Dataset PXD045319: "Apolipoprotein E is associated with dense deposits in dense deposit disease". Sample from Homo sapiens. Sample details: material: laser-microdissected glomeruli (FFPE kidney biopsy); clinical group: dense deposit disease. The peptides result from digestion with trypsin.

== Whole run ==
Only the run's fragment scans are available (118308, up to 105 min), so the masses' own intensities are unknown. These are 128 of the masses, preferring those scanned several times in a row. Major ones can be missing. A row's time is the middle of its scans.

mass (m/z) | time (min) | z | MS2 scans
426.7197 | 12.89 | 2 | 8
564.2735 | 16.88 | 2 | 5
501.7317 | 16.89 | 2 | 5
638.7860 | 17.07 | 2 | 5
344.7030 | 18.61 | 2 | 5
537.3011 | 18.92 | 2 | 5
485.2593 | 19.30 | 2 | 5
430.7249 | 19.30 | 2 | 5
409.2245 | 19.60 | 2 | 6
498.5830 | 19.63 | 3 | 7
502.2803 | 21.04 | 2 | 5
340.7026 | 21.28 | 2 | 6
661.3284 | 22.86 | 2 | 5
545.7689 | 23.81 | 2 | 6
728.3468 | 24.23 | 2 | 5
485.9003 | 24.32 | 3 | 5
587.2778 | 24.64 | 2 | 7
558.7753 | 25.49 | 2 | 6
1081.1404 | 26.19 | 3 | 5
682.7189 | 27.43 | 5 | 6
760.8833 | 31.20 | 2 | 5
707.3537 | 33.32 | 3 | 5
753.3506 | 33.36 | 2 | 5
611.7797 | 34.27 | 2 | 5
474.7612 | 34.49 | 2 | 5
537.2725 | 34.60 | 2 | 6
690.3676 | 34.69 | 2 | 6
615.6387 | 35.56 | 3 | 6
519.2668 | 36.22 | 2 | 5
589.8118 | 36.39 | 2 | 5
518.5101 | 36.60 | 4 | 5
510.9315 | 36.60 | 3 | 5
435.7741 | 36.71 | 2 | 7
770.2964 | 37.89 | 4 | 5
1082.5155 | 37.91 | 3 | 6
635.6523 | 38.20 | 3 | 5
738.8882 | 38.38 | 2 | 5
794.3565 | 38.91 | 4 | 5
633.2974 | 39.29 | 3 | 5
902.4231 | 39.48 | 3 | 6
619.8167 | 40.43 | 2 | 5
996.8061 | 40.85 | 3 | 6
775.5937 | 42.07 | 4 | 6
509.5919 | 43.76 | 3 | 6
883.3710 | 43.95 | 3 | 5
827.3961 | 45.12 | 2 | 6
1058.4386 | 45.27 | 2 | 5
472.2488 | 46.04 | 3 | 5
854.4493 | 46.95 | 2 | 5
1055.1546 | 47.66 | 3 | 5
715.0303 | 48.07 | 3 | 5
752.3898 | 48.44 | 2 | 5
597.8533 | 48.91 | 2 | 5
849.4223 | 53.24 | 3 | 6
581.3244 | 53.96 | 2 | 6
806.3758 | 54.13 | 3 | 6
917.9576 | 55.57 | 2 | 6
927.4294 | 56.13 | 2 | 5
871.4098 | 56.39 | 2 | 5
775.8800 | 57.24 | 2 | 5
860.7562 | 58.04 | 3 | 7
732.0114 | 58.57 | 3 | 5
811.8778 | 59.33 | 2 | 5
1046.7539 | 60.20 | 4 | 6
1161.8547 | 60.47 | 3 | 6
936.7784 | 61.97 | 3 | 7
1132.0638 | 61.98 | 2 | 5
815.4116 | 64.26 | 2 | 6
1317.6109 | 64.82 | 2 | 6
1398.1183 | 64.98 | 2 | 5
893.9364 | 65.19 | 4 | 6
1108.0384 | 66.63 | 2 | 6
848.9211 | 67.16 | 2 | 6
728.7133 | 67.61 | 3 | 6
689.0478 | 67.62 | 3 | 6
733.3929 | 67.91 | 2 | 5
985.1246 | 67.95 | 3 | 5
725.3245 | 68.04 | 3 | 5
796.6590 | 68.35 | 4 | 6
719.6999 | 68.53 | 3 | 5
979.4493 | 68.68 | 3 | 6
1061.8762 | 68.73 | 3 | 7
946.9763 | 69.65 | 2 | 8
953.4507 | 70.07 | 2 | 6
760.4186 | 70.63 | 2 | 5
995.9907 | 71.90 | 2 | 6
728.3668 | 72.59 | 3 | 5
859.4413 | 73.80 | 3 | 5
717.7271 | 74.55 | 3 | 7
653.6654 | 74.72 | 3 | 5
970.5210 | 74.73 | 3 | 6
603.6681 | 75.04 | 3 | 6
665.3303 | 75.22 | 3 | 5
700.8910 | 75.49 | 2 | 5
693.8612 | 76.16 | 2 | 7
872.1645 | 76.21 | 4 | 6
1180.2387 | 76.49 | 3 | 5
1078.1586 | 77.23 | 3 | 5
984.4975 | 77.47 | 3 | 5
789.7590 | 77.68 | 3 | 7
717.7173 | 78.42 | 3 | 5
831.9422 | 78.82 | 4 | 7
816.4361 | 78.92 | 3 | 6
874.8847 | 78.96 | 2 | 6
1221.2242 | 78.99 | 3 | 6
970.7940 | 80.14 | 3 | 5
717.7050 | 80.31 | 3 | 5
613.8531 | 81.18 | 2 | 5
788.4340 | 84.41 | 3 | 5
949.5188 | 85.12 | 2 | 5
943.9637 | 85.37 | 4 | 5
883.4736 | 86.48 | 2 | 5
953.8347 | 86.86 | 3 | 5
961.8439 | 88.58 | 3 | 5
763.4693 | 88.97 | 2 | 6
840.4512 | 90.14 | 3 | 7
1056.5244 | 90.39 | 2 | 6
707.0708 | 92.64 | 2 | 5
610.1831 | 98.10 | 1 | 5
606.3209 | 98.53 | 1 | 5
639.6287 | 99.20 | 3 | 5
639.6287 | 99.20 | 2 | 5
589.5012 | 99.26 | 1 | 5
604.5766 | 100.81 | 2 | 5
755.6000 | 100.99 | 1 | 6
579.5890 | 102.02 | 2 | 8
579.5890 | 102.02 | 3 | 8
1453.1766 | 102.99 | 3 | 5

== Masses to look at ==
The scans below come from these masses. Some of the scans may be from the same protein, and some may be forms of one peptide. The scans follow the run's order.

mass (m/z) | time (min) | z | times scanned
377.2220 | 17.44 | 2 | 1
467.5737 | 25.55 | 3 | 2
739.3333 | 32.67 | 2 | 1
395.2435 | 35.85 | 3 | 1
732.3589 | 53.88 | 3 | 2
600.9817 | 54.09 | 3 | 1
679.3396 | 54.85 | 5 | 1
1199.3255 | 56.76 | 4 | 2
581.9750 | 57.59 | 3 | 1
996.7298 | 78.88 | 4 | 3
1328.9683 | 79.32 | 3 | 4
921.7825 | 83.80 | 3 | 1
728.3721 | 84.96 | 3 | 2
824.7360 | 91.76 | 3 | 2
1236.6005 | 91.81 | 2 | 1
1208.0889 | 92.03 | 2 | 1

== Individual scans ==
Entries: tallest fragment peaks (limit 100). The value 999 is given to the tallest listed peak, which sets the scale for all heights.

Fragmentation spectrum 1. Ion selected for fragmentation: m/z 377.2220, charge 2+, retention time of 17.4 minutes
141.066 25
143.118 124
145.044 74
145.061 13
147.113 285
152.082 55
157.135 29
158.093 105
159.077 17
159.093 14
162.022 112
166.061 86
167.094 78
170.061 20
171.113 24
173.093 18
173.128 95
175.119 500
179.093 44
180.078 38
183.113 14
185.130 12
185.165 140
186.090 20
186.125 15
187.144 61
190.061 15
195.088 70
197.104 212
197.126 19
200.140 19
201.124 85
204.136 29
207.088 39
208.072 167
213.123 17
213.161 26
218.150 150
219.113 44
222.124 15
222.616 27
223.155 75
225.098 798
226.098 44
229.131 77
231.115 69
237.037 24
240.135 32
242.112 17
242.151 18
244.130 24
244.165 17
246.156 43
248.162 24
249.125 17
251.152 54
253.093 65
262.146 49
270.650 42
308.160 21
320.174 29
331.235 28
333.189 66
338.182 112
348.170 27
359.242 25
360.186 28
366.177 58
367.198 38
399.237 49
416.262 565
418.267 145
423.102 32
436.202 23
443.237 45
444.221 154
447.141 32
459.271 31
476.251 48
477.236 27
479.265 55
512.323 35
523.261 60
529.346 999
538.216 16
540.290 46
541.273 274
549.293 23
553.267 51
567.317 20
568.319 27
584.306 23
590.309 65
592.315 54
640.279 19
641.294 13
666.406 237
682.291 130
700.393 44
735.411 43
Top hit: SHLGLAR (0.99)
Fragment assignments:
143.118 int. LG-CO
157.135 int. LA-CO
158.093 y1-NH3
171.113 int. LG
175.119 y1
185.130 int. LA
197.104 a2
207.088 b2-H2O
223.155 int. HL-CO
225.098 b2
229.131 y2-NH3
242.151 int. GLA
246.156 y2
251.152 int. HL
320.174 b3-H2O
338.182 b3
359.242 y3
399.237 y4-NH3
416.262 y4
512.323 y5-NH3
529.346 y5
666.406 y6

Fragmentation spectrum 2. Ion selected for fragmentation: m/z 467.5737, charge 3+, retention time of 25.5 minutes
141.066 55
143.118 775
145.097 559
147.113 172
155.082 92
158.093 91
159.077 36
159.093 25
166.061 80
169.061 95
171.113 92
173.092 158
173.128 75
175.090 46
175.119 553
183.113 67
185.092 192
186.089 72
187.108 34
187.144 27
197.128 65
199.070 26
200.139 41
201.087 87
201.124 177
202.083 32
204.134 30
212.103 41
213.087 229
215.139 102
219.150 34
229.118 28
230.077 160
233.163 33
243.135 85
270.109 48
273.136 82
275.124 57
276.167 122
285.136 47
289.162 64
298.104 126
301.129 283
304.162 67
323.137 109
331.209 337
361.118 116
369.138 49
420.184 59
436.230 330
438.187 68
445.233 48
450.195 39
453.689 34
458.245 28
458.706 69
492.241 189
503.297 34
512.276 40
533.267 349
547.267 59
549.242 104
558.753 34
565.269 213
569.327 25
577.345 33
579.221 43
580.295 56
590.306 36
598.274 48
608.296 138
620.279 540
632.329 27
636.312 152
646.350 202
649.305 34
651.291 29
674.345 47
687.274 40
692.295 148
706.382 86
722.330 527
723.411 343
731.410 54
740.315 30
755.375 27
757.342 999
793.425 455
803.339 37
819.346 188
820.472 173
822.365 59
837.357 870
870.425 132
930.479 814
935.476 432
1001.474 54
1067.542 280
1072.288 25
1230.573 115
Top hit: AVYHHFISDGVR (0.99)
Fragment assignments:
143.118 a2
158.093 y1-NH3
171.113 b2
175.119 y1
331.209 y3
438.187 int. YHH
533.267 y5
580.295 a5
608.296 b5
646.350 y6
793.425 y7
930.479 y8
1067.542 y9

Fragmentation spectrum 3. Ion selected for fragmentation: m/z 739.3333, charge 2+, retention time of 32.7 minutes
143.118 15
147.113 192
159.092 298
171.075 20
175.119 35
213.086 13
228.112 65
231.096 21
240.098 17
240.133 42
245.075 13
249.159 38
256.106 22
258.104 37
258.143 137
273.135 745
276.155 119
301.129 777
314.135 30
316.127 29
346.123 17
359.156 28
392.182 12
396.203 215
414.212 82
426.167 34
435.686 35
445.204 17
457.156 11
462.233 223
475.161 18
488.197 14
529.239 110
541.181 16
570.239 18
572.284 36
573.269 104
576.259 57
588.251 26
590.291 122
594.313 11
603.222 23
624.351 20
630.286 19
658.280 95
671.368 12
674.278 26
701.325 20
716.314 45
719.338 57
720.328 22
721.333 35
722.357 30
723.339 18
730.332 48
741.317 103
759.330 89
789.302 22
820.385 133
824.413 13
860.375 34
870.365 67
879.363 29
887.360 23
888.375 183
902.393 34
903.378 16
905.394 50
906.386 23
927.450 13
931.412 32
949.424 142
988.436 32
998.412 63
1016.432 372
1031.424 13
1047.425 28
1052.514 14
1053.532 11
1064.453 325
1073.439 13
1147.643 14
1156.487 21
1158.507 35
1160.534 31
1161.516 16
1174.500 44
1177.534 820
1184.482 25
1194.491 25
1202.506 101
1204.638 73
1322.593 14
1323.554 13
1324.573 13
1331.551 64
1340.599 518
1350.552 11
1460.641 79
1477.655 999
Top hit: HYLDETEQWEK (0.99)
Fragment assignments:
147.113 y1
159.092 Imm-W
213.086 int. ET-H2O
231.096 int. ET
245.075 int. DE
258.143 y2-H2O
273.135 a2
276.155 y2
301.129 b2
316.127 int. WE
346.123 int. DET
359.156 int. TEQ
392.182 int. YLD
396.203 b3-H2O
414.212 b3
435.686 b7-H2O^2
445.204 y3-NH3
462.233 y3
488.197 int. ETEQ
529.239 b4
572.284 y4-H2O
573.269 y4-NH3
590.291 y4
630.286 a5
658.280 b5
701.325 y5-H2O
719.338 y5
730.332 parent-H2O^2
741.317 b6-H2O
759.330 b6
820.385 y6
860.375 a7
870.365 b7-H2O
888.375 b7
931.412 y7-H2O
949.424 y7
988.436 a8
998.412 b8-H2O
1016.432 b8
1047.425 y8-NH3
1064.453 y8
1177.534 y9
1202.506 b9
1322.593 y10-H2O
1331.551 b10
1340.599 y10
1477.655 parent

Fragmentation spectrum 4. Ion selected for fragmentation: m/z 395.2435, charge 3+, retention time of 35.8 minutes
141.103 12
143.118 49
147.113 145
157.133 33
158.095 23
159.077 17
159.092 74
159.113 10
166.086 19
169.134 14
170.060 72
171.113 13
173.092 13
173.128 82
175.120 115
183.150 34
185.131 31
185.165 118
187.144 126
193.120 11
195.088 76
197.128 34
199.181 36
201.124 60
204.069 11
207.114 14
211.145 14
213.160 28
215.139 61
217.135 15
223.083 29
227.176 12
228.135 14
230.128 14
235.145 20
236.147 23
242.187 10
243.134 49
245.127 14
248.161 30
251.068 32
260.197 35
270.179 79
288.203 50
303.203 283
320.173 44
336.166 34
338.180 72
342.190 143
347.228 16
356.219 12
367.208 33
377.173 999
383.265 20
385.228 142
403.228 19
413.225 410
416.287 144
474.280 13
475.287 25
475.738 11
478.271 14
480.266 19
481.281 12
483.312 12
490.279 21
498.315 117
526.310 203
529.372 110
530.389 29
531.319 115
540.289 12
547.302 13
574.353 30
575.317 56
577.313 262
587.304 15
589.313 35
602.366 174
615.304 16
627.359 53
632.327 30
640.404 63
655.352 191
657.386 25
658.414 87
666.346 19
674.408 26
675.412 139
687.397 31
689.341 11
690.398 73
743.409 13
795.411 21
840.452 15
Top hit: RQGALELIK[Formyl]K (0.85); else other (0.15)
Fragment assignments:
147.113 y1
207.114 b4^2
303.203 y2
342.190 b3
356.219 int. LEL
383.265 int. LIK[Formyl]
385.228 a4
413.225 b4
416.287 y3
498.315 a5
526.310 b5
529.372 y4
627.359 a6
640.404 y5-H2O
655.352 b6
658.414 y5

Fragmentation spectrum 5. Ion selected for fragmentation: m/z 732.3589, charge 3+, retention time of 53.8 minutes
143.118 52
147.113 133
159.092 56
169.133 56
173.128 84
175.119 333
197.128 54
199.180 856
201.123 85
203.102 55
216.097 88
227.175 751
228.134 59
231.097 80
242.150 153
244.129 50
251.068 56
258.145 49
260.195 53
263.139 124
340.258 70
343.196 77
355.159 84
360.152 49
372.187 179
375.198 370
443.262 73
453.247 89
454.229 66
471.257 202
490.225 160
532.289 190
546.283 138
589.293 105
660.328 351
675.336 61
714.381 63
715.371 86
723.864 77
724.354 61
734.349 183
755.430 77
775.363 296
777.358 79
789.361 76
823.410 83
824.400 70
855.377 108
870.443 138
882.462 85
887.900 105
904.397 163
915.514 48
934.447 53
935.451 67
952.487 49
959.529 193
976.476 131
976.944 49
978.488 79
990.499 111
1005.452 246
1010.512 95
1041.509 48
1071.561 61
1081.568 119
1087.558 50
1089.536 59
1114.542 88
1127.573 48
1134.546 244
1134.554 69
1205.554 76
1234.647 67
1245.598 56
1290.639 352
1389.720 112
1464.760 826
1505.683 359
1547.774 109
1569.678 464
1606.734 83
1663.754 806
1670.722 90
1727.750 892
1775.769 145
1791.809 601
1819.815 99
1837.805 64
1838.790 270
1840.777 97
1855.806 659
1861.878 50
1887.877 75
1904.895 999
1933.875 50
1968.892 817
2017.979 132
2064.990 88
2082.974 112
Top hit: none found

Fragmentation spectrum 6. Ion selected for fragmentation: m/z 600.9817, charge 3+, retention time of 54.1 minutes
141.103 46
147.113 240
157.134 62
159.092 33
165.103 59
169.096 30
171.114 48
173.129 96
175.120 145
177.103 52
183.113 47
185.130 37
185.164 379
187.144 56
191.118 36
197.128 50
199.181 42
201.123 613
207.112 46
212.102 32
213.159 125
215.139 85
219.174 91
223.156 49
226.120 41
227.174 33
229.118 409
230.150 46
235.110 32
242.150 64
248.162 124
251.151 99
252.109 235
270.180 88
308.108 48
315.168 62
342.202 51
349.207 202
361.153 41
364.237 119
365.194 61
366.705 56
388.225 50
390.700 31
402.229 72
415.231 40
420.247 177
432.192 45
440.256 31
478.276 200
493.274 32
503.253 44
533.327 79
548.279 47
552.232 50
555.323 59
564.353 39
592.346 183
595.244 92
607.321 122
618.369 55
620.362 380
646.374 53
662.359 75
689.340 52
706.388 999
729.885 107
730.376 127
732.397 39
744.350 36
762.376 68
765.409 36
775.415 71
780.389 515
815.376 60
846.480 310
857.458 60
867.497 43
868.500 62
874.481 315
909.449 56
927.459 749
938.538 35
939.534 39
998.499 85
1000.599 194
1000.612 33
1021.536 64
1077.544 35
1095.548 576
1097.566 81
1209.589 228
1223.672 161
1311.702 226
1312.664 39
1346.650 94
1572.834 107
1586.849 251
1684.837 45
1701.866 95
Top hit: VELLHNPAFC[Carbamidomethyl]SLATTK (0.99)
Fragment assignments:
141.103 int. PA-CO
147.113 y1
157.134 int. LA-CO
169.096 int. PA
185.130 int. LA
199.181 int. LL-CO
201.123 a2
212.102 int. NP
223.156 int. LH-CO
227.174 int. LL
229.118 b2
230.150 y2-H2O
248.162 y2
251.151 int. LH
252.109 int. HN
308.108 int. FC[Carbamidomethyl]
342.202 b3
349.207 y3
361.153 int. C[Carbamidomethyl]SL
364.237 int. LLH
365.194 int. LHN
390.700 y7^2
402.229 b7^2
420.247 y4
432.192 int. C[Carbamidomethyl]SLA
478.276 int. LLHN
493.274 int. ELLH
533.327 y5
548.279 y10^2
564.353 a5
592.346 b5
620.362 y6
706.388 b6
730.376 y13^2
762.376 y7-H2O
780.389 y7
846.480 a8
857.458 b8-NH3
874.481 b8
909.449 y8-H2O
927.459 y8
998.499 y9
1021.536 b9
1077.544 y10-H2O
1095.548 y10
1209.589 y11
1346.650 y12
1572.834 y14
1684.837 y15-NH3
1701.866 y15

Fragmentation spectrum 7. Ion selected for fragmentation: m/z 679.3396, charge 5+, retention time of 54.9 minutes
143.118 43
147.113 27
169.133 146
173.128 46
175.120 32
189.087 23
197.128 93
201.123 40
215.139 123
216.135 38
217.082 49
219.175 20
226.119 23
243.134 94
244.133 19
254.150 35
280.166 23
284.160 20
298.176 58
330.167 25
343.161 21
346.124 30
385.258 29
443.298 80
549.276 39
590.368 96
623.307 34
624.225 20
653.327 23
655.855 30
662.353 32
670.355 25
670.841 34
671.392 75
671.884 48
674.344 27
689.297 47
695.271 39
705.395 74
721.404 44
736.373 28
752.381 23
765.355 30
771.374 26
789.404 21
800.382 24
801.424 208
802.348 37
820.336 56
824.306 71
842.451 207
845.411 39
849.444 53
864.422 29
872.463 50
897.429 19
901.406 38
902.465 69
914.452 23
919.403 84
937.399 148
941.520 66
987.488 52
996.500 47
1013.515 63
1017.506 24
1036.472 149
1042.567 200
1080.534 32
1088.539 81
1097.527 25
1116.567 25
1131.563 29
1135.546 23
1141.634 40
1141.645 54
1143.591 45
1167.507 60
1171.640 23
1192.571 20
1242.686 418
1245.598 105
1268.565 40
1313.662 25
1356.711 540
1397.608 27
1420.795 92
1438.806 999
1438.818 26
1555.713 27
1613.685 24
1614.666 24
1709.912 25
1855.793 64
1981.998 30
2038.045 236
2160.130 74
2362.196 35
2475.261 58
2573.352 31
Top hit: LESEETMVLEAHDAQGDVPVTVTVHDFPGK[Methyl]K (0.75); else LESEETMVLEAHDAQGDVPVTVTVHDFPGKK[Methyl] (0.10); else other (0.15)
Fragment assignments (best match):
147.113 y1
169.133 int. VP-CO
173.128 int. VT-CO
189.087 int. ES-CO
197.128 int. VP
201.123 int. VT
215.139 a2
217.082 int. ES
243.134 b2
280.166 int. PVT-H2O
298.176 int. PVT
330.167 b3
346.124 int. ESE
443.298 y4
590.368 y5
689.297 b6
705.395 y6
820.336 b7
842.451 y7
901.406 b8-H2O
919.403 b8
941.520 y8
1042.567 y9
1116.567 y21^2
1131.563 parent^3
1141.634 y10
1242.686 y11
1420.795 y13-H2O
1438.806 y13
1555.713 b14
1709.912 y16
1855.793 b17
2573.352 y24

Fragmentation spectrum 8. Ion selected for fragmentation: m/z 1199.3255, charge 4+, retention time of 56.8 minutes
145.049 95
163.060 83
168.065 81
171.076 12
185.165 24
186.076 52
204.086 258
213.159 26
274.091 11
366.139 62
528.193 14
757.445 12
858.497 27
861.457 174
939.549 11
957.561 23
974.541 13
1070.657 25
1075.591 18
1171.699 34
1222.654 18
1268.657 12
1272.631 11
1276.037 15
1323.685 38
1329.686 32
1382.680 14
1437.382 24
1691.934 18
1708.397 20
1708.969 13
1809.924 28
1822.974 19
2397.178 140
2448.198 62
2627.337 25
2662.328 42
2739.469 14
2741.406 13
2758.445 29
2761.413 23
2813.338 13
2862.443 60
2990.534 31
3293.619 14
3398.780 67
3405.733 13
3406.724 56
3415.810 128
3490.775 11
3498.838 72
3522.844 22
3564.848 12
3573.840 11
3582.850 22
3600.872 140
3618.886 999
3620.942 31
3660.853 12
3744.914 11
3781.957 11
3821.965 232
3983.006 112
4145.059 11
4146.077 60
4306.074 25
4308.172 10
Top hit: LVLSSEKTVLTPATNHMGN[Glycan:HexNAc2Hex6]VTFTIPANREFK (0.90)
Fragment assignments:
168.065 HexNAc-2H2O oxonium
185.165 a2
186.076 HexNAc-H2O oxonium
204.086 HexNAc oxonium
213.159 b2
366.139 HexHexNAc oxonium
528.193 Hex2HexNAc oxonium
757.445 b7
858.497 b8
861.457 y7
939.549 b9-H2O
957.561 b9
974.541 y8
1075.591 y9
1171.699 b11
1222.654 y10
1691.934 b16
1708.397 Y0^2
1822.974 b17
3415.810 Y0
3618.886 Y1
3821.965 Y2
4146.077 Y4

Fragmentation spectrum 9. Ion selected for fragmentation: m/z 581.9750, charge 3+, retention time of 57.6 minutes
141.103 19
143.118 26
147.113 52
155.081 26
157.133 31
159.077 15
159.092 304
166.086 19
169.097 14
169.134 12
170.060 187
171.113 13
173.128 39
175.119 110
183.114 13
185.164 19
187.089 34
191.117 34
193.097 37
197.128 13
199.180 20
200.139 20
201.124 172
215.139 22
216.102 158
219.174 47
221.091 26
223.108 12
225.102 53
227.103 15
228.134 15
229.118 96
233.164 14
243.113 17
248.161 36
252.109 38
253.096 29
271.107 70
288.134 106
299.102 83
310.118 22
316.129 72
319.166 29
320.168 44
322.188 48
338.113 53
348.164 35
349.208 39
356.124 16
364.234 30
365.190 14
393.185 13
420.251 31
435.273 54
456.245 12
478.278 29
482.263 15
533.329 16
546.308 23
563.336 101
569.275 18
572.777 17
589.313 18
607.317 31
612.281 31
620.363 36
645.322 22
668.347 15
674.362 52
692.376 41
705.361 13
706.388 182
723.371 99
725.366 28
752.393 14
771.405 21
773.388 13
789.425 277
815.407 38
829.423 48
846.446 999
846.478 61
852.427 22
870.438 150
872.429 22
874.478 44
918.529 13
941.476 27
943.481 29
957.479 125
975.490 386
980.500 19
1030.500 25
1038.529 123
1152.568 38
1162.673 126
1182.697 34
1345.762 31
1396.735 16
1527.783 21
Relative to scan 6, the neutral mass is about 57.02 Da lighter. Recurring here: that scan's b2, b6, b8, y1, y2, y3, y5 and y6. Shifted by that mass: that scan's y7 to 723.371, y8 to 870.438, y9 to 941.476, y10 to 1038.529, y11 to 1152.568.
Top hit: VELLHNPAFCSLATTK (0.99)
Fragment assignments:
147.113 y1
201.124 a2
229.118 b2
248.161 y2
349.208 y3
533.329 y5
620.363 y6
645.322 y12^2
705.361 y7-H2O
706.388 b6
723.371 y7
846.478 a8
852.427 y8-H2O
870.438 y8
874.478 b8
941.476 y9
1038.529 y10
1152.568 y11

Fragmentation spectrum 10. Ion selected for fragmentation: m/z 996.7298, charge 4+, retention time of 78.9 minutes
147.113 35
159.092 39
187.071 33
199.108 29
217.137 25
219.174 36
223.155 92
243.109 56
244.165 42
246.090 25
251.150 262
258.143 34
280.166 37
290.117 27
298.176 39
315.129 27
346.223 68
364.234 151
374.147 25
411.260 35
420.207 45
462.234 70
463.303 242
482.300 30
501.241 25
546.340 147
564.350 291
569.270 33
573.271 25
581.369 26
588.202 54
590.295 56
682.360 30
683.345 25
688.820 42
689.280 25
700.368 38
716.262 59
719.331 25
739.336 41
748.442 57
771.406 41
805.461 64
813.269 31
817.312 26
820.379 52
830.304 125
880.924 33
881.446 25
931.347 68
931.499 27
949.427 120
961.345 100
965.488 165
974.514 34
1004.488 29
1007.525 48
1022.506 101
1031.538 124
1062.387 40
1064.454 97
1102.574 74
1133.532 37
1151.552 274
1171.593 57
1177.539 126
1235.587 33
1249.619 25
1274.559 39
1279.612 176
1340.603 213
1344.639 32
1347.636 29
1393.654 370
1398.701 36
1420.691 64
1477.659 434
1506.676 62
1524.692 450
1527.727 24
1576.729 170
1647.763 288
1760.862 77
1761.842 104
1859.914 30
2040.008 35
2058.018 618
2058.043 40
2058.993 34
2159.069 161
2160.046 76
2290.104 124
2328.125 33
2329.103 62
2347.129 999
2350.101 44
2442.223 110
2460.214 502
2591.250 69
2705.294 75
Compared with scan 3, this peptide measures about 2506.24 Da heavier. Recurring here: scan 3's y3, y4, y5, y6, y7, y8, y9 and y10.
Top hit: HLIVTPSGC[Carbamidomethyl]GEQNMIGMTPTVIAVHYLDETEQWEK (0.99)
Fragment assignments:
147.113 y1
159.092 Imm-W
187.071 int. GE
199.108 int. TP
223.155 a2
243.109 int. QN
246.090 int. NM
251.150 b2
258.143 y2-H2O
280.166 int. VTP-H2O
290.117 int. GMT
298.176 int. VTP
315.129 int. GEQ
346.223 b3-H2O
364.234 b3
374.147 int. QNM
411.260 int. IVTP
462.234 y3
463.303 b4
482.300 int. PTVIA
546.340 b5-H2O
564.350 b5
573.271 y4-NH3
581.369 int. PTVIAV
590.295 y4
688.820 b13-NH3^2
719.331 y5
739.336 y11^2
748.442 b7
805.461 b8
820.379 y6
880.924 y14^2
949.427 y7
965.488 b9
1022.506 b10
1064.454 y8
1133.532 b11-H2O
1151.552 b11
1177.539 y9
1279.612 b12
1340.603 y10
1344.639 y23-NH3^2
1393.654 b13
1477.659 y11
1506.676 b14-H2O
1524.692 b14
1576.729 y12
1647.763 y13
1760.862 y14
1761.842 b32^2
1859.914 y15
2040.008 y17-H2O
2058.018 y17
2159.069 y18
2290.104 y19
2329.103 y20-H2O
2347.129 y20
2442.223 y21-H2O
2460.214 y21
2591.250 y22
2705.294 y23

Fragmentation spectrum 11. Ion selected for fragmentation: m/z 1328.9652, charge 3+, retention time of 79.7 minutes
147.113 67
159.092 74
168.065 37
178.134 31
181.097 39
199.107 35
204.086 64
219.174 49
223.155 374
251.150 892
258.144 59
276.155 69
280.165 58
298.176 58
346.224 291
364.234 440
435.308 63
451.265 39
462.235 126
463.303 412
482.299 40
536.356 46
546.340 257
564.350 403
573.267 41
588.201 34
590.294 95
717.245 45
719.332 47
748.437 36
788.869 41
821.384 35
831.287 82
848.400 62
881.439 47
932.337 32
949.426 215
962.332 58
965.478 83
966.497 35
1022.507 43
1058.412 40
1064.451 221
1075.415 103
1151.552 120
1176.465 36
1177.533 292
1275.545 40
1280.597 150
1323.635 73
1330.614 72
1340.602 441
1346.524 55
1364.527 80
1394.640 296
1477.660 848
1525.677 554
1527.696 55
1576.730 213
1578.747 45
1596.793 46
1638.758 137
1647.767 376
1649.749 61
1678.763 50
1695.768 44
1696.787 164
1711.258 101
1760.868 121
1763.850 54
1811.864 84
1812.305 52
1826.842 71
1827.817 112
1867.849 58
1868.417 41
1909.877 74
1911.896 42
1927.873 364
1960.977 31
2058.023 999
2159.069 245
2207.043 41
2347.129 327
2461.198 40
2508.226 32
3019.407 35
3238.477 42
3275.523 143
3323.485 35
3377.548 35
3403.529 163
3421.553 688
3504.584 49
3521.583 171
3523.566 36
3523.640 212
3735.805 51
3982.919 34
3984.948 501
Against scan 10, the neutral mass is about 0.98 Da heavier. Shared peaks include scan 10's y10, y11, y12, y13, y14, y17, y18 and y20. Shifted by that mass: scan 10's b12 to 1280.597, b13 to 1394.640, b14 to 1525.677.
Top hit: HLIVTPSGC[Carbamidomethyl]GEQ[Deamidated]NMIGMTPTVIAVHYLDETEQWEK (0.95)
Fragment assignments:
147.113 y1
159.092 Imm-W
181.097 int. TP-H2O
199.107 int. TP
223.155 a2
251.150 b2
258.144 y2-H2O
276.155 y2
280.165 int. VTP-H2O
298.176 int. VTP
346.224 b3-H2O
364.234 b3
435.308 a4
462.235 y3
463.303 b4
482.299 int. PTVIA
536.356 a5
546.340 b5-H2O
564.350 b5
573.267 y4-NH3
590.294 y4
719.332 y5
748.437 b7
788.869 y12^2
848.400 b16^2
949.426 y7
965.478 b9
1022.507 b10
1064.451 y8
1151.552 b11
1177.533 y9
1280.597 b12
1340.602 y10
1394.640 b13
1477.660 y11
1525.677 b14
1576.730 y12
1638.758 b15
1647.767 y13
1678.763 b16-NH3
1695.768 b16
1711.258 y30^2
1760.868 y14
1826.842 b17
1909.877 b18-H2O
1927.873 b18
1960.977 y16
2058.023 y17
2159.069 y18
2207.043 b21-H2O
2347.129 y20
2508.226 b24
3019.407 b28-NH3
3403.529 y30-H2O
3421.553 y30
3504.584 y31-H2O
3523.640 b32

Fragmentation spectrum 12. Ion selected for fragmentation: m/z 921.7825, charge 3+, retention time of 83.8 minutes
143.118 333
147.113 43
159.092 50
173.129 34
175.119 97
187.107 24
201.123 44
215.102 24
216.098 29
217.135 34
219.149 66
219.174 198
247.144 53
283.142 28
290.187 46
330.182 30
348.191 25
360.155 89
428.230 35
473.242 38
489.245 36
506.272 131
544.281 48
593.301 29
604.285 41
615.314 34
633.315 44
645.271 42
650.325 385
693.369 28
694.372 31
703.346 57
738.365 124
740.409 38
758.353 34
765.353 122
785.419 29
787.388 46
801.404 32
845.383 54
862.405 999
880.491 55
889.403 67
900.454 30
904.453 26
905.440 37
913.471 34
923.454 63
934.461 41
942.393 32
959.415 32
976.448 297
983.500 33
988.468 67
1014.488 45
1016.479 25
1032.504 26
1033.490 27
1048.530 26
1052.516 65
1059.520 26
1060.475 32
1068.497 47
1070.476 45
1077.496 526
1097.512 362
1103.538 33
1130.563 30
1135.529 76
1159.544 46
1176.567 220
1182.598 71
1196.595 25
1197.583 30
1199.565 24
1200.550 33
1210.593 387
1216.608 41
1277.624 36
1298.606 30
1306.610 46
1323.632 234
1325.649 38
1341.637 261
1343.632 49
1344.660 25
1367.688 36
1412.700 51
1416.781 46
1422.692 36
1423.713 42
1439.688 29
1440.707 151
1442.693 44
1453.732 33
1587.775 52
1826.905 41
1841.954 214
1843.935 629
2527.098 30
Top hit: YFK[Methyl]PGMPFDLMVFVTNPDGSPAYR (0.80); else other (0.20)
Fragment assignments:
173.129 int. VT-CO
175.119 y1
201.123 int. VT
216.098 int. TN
219.149 int. VF-CO
247.144 int. VF
283.142 a2
290.187 int. FK[Methyl]
330.182 int. FVT-H2O
348.191 int. FVT
360.155 int. PFD
428.230 int. K[Methyl]PGM
473.242 int. PFDL
489.245 y4-NH3
506.272 y4
593.301 y5
645.271 int. PGMPFD
650.325 y6
703.346 y13-NH3^2
738.365 b6
765.353 y7
845.383 y8-NH3
862.405 y8
959.415 y9-NH3
976.448 y9
1060.475 y10-NH3
1077.496 y10
1097.512 b9
1159.544 y11-NH3
1176.567 y11
1182.598 a10
1210.593 b10
1306.610 y12-NH3
1323.632 y12
1341.637 b11
1422.692 y13
1440.707 b12
1587.775 b13

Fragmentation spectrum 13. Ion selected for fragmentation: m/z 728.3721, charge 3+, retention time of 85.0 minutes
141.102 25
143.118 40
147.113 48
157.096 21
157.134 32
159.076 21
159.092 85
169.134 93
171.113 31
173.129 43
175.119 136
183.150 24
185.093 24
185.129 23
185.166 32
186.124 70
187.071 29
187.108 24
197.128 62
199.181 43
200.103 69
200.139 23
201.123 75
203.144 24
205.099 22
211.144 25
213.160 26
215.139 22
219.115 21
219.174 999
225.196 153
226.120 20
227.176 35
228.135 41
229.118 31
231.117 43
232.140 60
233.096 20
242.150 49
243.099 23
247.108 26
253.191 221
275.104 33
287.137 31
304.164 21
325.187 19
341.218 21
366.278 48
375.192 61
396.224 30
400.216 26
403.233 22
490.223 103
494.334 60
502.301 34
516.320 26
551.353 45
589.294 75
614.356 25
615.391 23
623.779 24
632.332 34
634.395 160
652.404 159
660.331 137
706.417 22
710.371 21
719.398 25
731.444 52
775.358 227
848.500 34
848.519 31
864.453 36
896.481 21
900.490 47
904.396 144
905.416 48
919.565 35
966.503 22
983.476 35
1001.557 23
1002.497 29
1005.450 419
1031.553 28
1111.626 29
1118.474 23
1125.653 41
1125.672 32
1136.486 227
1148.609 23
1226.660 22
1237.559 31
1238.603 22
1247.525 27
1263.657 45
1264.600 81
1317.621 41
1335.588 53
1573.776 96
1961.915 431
Top hit: [Delta:H(2)C(2)]-ILLQGTPVAQMTEDAVDAER (0.90)
Fragment assignments:
143.118 int. VA-CO
159.076 int. GT
169.134 int. PV-CO
171.113 int. VA
175.119 y1
187.071 int. DA
197.128 int. PV
199.181 int. LL-CO
200.103 int. AQ
205.099 int. MT-CO
225.196 a2
227.176 int. LL
233.096 int. MT
242.150 int. LQ
253.191 b2
287.137 y2-NH3
304.164 y2
366.278 b3
396.224 int. PVAQ
400.216 int. LQGT
490.223 y4
494.334 b4
551.353 b5
589.294 y5
623.779 y11-H2O^2
634.395 b6-H2O
652.404 b6
660.331 y6
731.444 b7-H2O
775.358 y7
848.519 b8
904.396 y8
919.565 b9
1005.450 y9
1118.474 y10-H2O
1136.486 y10
1247.525 y11-NH3
1335.588 y12

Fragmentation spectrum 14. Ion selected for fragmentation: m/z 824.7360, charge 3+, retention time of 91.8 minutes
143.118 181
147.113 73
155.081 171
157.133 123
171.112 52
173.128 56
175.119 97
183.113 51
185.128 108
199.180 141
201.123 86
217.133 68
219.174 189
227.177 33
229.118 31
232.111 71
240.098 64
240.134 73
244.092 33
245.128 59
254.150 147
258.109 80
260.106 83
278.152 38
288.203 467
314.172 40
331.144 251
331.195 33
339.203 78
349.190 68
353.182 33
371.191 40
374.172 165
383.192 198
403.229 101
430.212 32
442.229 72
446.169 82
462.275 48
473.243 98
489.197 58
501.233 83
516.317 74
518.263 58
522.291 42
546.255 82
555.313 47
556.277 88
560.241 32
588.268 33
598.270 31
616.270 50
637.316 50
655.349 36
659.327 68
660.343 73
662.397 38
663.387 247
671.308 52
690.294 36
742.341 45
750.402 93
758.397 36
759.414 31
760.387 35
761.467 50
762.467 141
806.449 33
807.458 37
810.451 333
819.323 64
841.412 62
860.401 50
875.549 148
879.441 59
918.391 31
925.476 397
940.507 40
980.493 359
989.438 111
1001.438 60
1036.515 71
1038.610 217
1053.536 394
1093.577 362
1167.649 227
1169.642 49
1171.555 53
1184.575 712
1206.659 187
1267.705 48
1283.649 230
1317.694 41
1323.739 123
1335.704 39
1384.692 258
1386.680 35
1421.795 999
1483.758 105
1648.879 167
Top hit: GIC[Carbamidomethyl]VADPFEVTVMQDFFIDLR (0.99)
Fragment assignments:
143.118 a2
171.112 b2
175.119 y1
288.203 y2
331.144 b3
374.172 int. PFE
383.192 int. VADP
403.229 y3
430.212 b4
446.169 int. C[Carbamidomethyl]VAD
489.197 int. DPFE
516.317 y4
518.263 y8-H2O^2
598.270 b6-H2O
616.270 b6
663.387 y5
810.451 y6
860.401 b8
925.476 y7
989.438 b9
1036.515 y8-NH3
1053.536 y8
1171.555 b11-H2O
1184.575 y9
1283.649 y10
1384.692 y11
1483.758 y12

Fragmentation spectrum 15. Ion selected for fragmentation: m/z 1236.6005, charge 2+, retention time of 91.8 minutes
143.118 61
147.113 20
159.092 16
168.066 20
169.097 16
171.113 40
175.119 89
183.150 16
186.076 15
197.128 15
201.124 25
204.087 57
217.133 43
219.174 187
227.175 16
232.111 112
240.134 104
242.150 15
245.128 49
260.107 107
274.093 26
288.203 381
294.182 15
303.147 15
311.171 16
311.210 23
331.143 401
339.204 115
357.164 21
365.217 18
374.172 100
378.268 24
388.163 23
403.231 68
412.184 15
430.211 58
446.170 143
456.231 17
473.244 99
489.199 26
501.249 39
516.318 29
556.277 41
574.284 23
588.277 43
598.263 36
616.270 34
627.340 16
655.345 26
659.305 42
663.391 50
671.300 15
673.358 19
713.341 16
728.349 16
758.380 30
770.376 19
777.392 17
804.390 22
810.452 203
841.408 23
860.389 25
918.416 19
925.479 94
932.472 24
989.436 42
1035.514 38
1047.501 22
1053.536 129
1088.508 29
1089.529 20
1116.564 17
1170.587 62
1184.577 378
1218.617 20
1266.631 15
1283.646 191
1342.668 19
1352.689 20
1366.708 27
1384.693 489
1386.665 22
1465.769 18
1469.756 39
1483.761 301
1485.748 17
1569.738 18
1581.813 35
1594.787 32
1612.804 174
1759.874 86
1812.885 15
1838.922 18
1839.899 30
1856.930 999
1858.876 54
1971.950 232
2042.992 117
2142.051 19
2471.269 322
The same neutral mass as scan 14, at another charge and at about the same time. Recurring here: that scan's y4, y6, y7, y8, y9, y10, y11 and y12.
Top hit: GIC[Carbamidomethyl]VADPFEVTVMQDFFIDLR (0.99)
Fragment assignments:
143.118 a2
171.113 b2
175.119 y1
201.124 int. VT
217.133 int. PF-CO
232.111 int. C[Carbamidomethyl]V-CO
245.128 int. PF
260.107 int. C[Carbamidomethyl]V
288.203 y2
303.147 a3
331.143 b3
374.172 int. PFE
403.231 y3
430.211 b4
446.170 int. C[Carbamidomethyl]VAD
489.199 int. DPFE
501.249 b5
516.318 y4
574.284 int. PFEVT
588.277 a6
598.263 b6-H2O
616.270 b6
673.358 int. PFEVTV
810.452 y6
860.389 b8
925.479 y7
989.436 b9
1053.536 y8
1088.508 b10
1184.577 y9
1283.646 y10
1384.693 y11
1483.761 y12
1594.787 y13-H2O
1612.804 y13
1759.874 y14
1838.922 y15-H2O
1839.899 y15-NH3
1856.930 y15
1971.950 y16
2042.992 y17
2142.051 y18

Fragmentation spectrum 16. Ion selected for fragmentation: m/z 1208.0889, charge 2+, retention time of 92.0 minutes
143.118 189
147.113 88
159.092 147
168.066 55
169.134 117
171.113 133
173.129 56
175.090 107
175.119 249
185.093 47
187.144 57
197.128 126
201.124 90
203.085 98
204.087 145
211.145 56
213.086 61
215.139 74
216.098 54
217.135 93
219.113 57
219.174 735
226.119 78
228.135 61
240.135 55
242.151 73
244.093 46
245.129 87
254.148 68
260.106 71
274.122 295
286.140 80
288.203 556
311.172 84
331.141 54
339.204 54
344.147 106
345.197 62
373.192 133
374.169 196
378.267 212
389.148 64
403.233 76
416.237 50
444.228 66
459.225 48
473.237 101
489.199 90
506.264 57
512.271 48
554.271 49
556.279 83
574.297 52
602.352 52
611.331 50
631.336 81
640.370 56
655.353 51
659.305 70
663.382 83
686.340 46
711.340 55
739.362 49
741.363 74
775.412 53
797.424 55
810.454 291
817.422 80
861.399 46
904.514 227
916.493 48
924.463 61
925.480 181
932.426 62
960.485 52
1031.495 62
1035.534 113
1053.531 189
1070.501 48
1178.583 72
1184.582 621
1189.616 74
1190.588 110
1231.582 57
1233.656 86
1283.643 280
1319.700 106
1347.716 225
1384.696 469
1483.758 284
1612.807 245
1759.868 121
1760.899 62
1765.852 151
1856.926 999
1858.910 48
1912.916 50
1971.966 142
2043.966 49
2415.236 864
Relative to scan 14, the neutral mass is about 57.02 Da lighter. Recurring here: scan 14's y5, y6, y7, y8, y9, y10, y11 and y12. Moved by the same mass: scan 14's b3 to 274.122, b4 to 373.192, b9 to 932.426.
Top hit: GICVADPFEVTVMQDFFIDLR (0.99)
Fragment assignments:
143.118 a2
171.113 b2
173.129 int. VT-CO
175.090 int. CV-CO
175.119 y1
185.093 int. DP-CO
201.124 int. VT
203.085 int. CV
213.086 int. DP
216.098 int. QD-CO
217.135 int. PF-CO
244.093 int. QD
245.129 int. PF
260.106 int. MQ
274.122 b3
286.140 int. VAD
288.203 y2
345.197 a4
373.192 b4
374.169 int. PFE
389.148 int. CVAD
403.233 y3
444.228 b5
473.237 int. PFEV
489.199 int. DPFE
663.382 y5
810.454 y6
925.480 y7
932.426 b9
1031.495 b10
1035.534 y8-H2O
1053.531 y8
1184.582 y9
1283.643 y10
1384.696 y11
1483.758 y12
1612.807 y13
1759.868 y14
1856.926 y15
1971.966 y16

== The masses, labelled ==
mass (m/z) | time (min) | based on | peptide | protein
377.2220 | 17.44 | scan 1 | SHLGLAR | C3
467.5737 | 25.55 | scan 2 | AVYHHFISDGVR | C3
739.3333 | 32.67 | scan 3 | HYLDETEQWEK | C3
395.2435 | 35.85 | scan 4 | RQGALELIK[Formyl]K | C3
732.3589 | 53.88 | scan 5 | no label | -
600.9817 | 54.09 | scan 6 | VELLHNPAFC[Carbamidomethyl]SLATTK | C3
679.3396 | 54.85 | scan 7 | LESEETMVLEAHDAQGDVPVTVTVHDFPGK[Methyl]K (site uncertain) | C3
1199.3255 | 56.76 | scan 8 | LVLSSEKTVLTPATNHMGN[Glycan:HexNAc2Hex6]VTFTIPANREFK | C3
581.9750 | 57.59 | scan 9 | VELLHNPAFCSLATTK | C3
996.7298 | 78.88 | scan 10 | HLIVTPSGC[Carbamidomethyl]GEQNMIGMTPTVIAVHYLDETEQWEK | C3
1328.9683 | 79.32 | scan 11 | HLIVTPSGC[Carbamidomethyl]GEQ[Deamidated]NMIGMTPTVIAVHYLDETEQWEK | C3
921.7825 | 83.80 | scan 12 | YFK[Methyl]PGMPFDLMVFVTNPDGSPAYR (uncertain) | C3, if the peptide is right
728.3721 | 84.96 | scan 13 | [Delta:H(2)C(2)]-ILLQGTPVAQMTEDAVDAER | C3
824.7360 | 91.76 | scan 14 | GIC[Carbamidomethyl]VADPFEVTVMQDFFIDLR | C3
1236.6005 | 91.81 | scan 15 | GIC[Carbamidomethyl]VADPFEVTVMQDFFIDLR | C3
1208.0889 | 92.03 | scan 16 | GICVADPFEVTVMQDFFIDLR | C3

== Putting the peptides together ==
- Scans 1, 2, 3, 4, 6, 7, 8, 9, 10, 11, 13, 14, 15 and 16: 10 peptides of Complement C3 (C3, P01024). These scans cover residues 36-97, 742-748, 814-834, 864-879, 915-926, 980-999, 1002-1036 and 1042-1051 of its 1663 residues. Scan 12 may belong here too.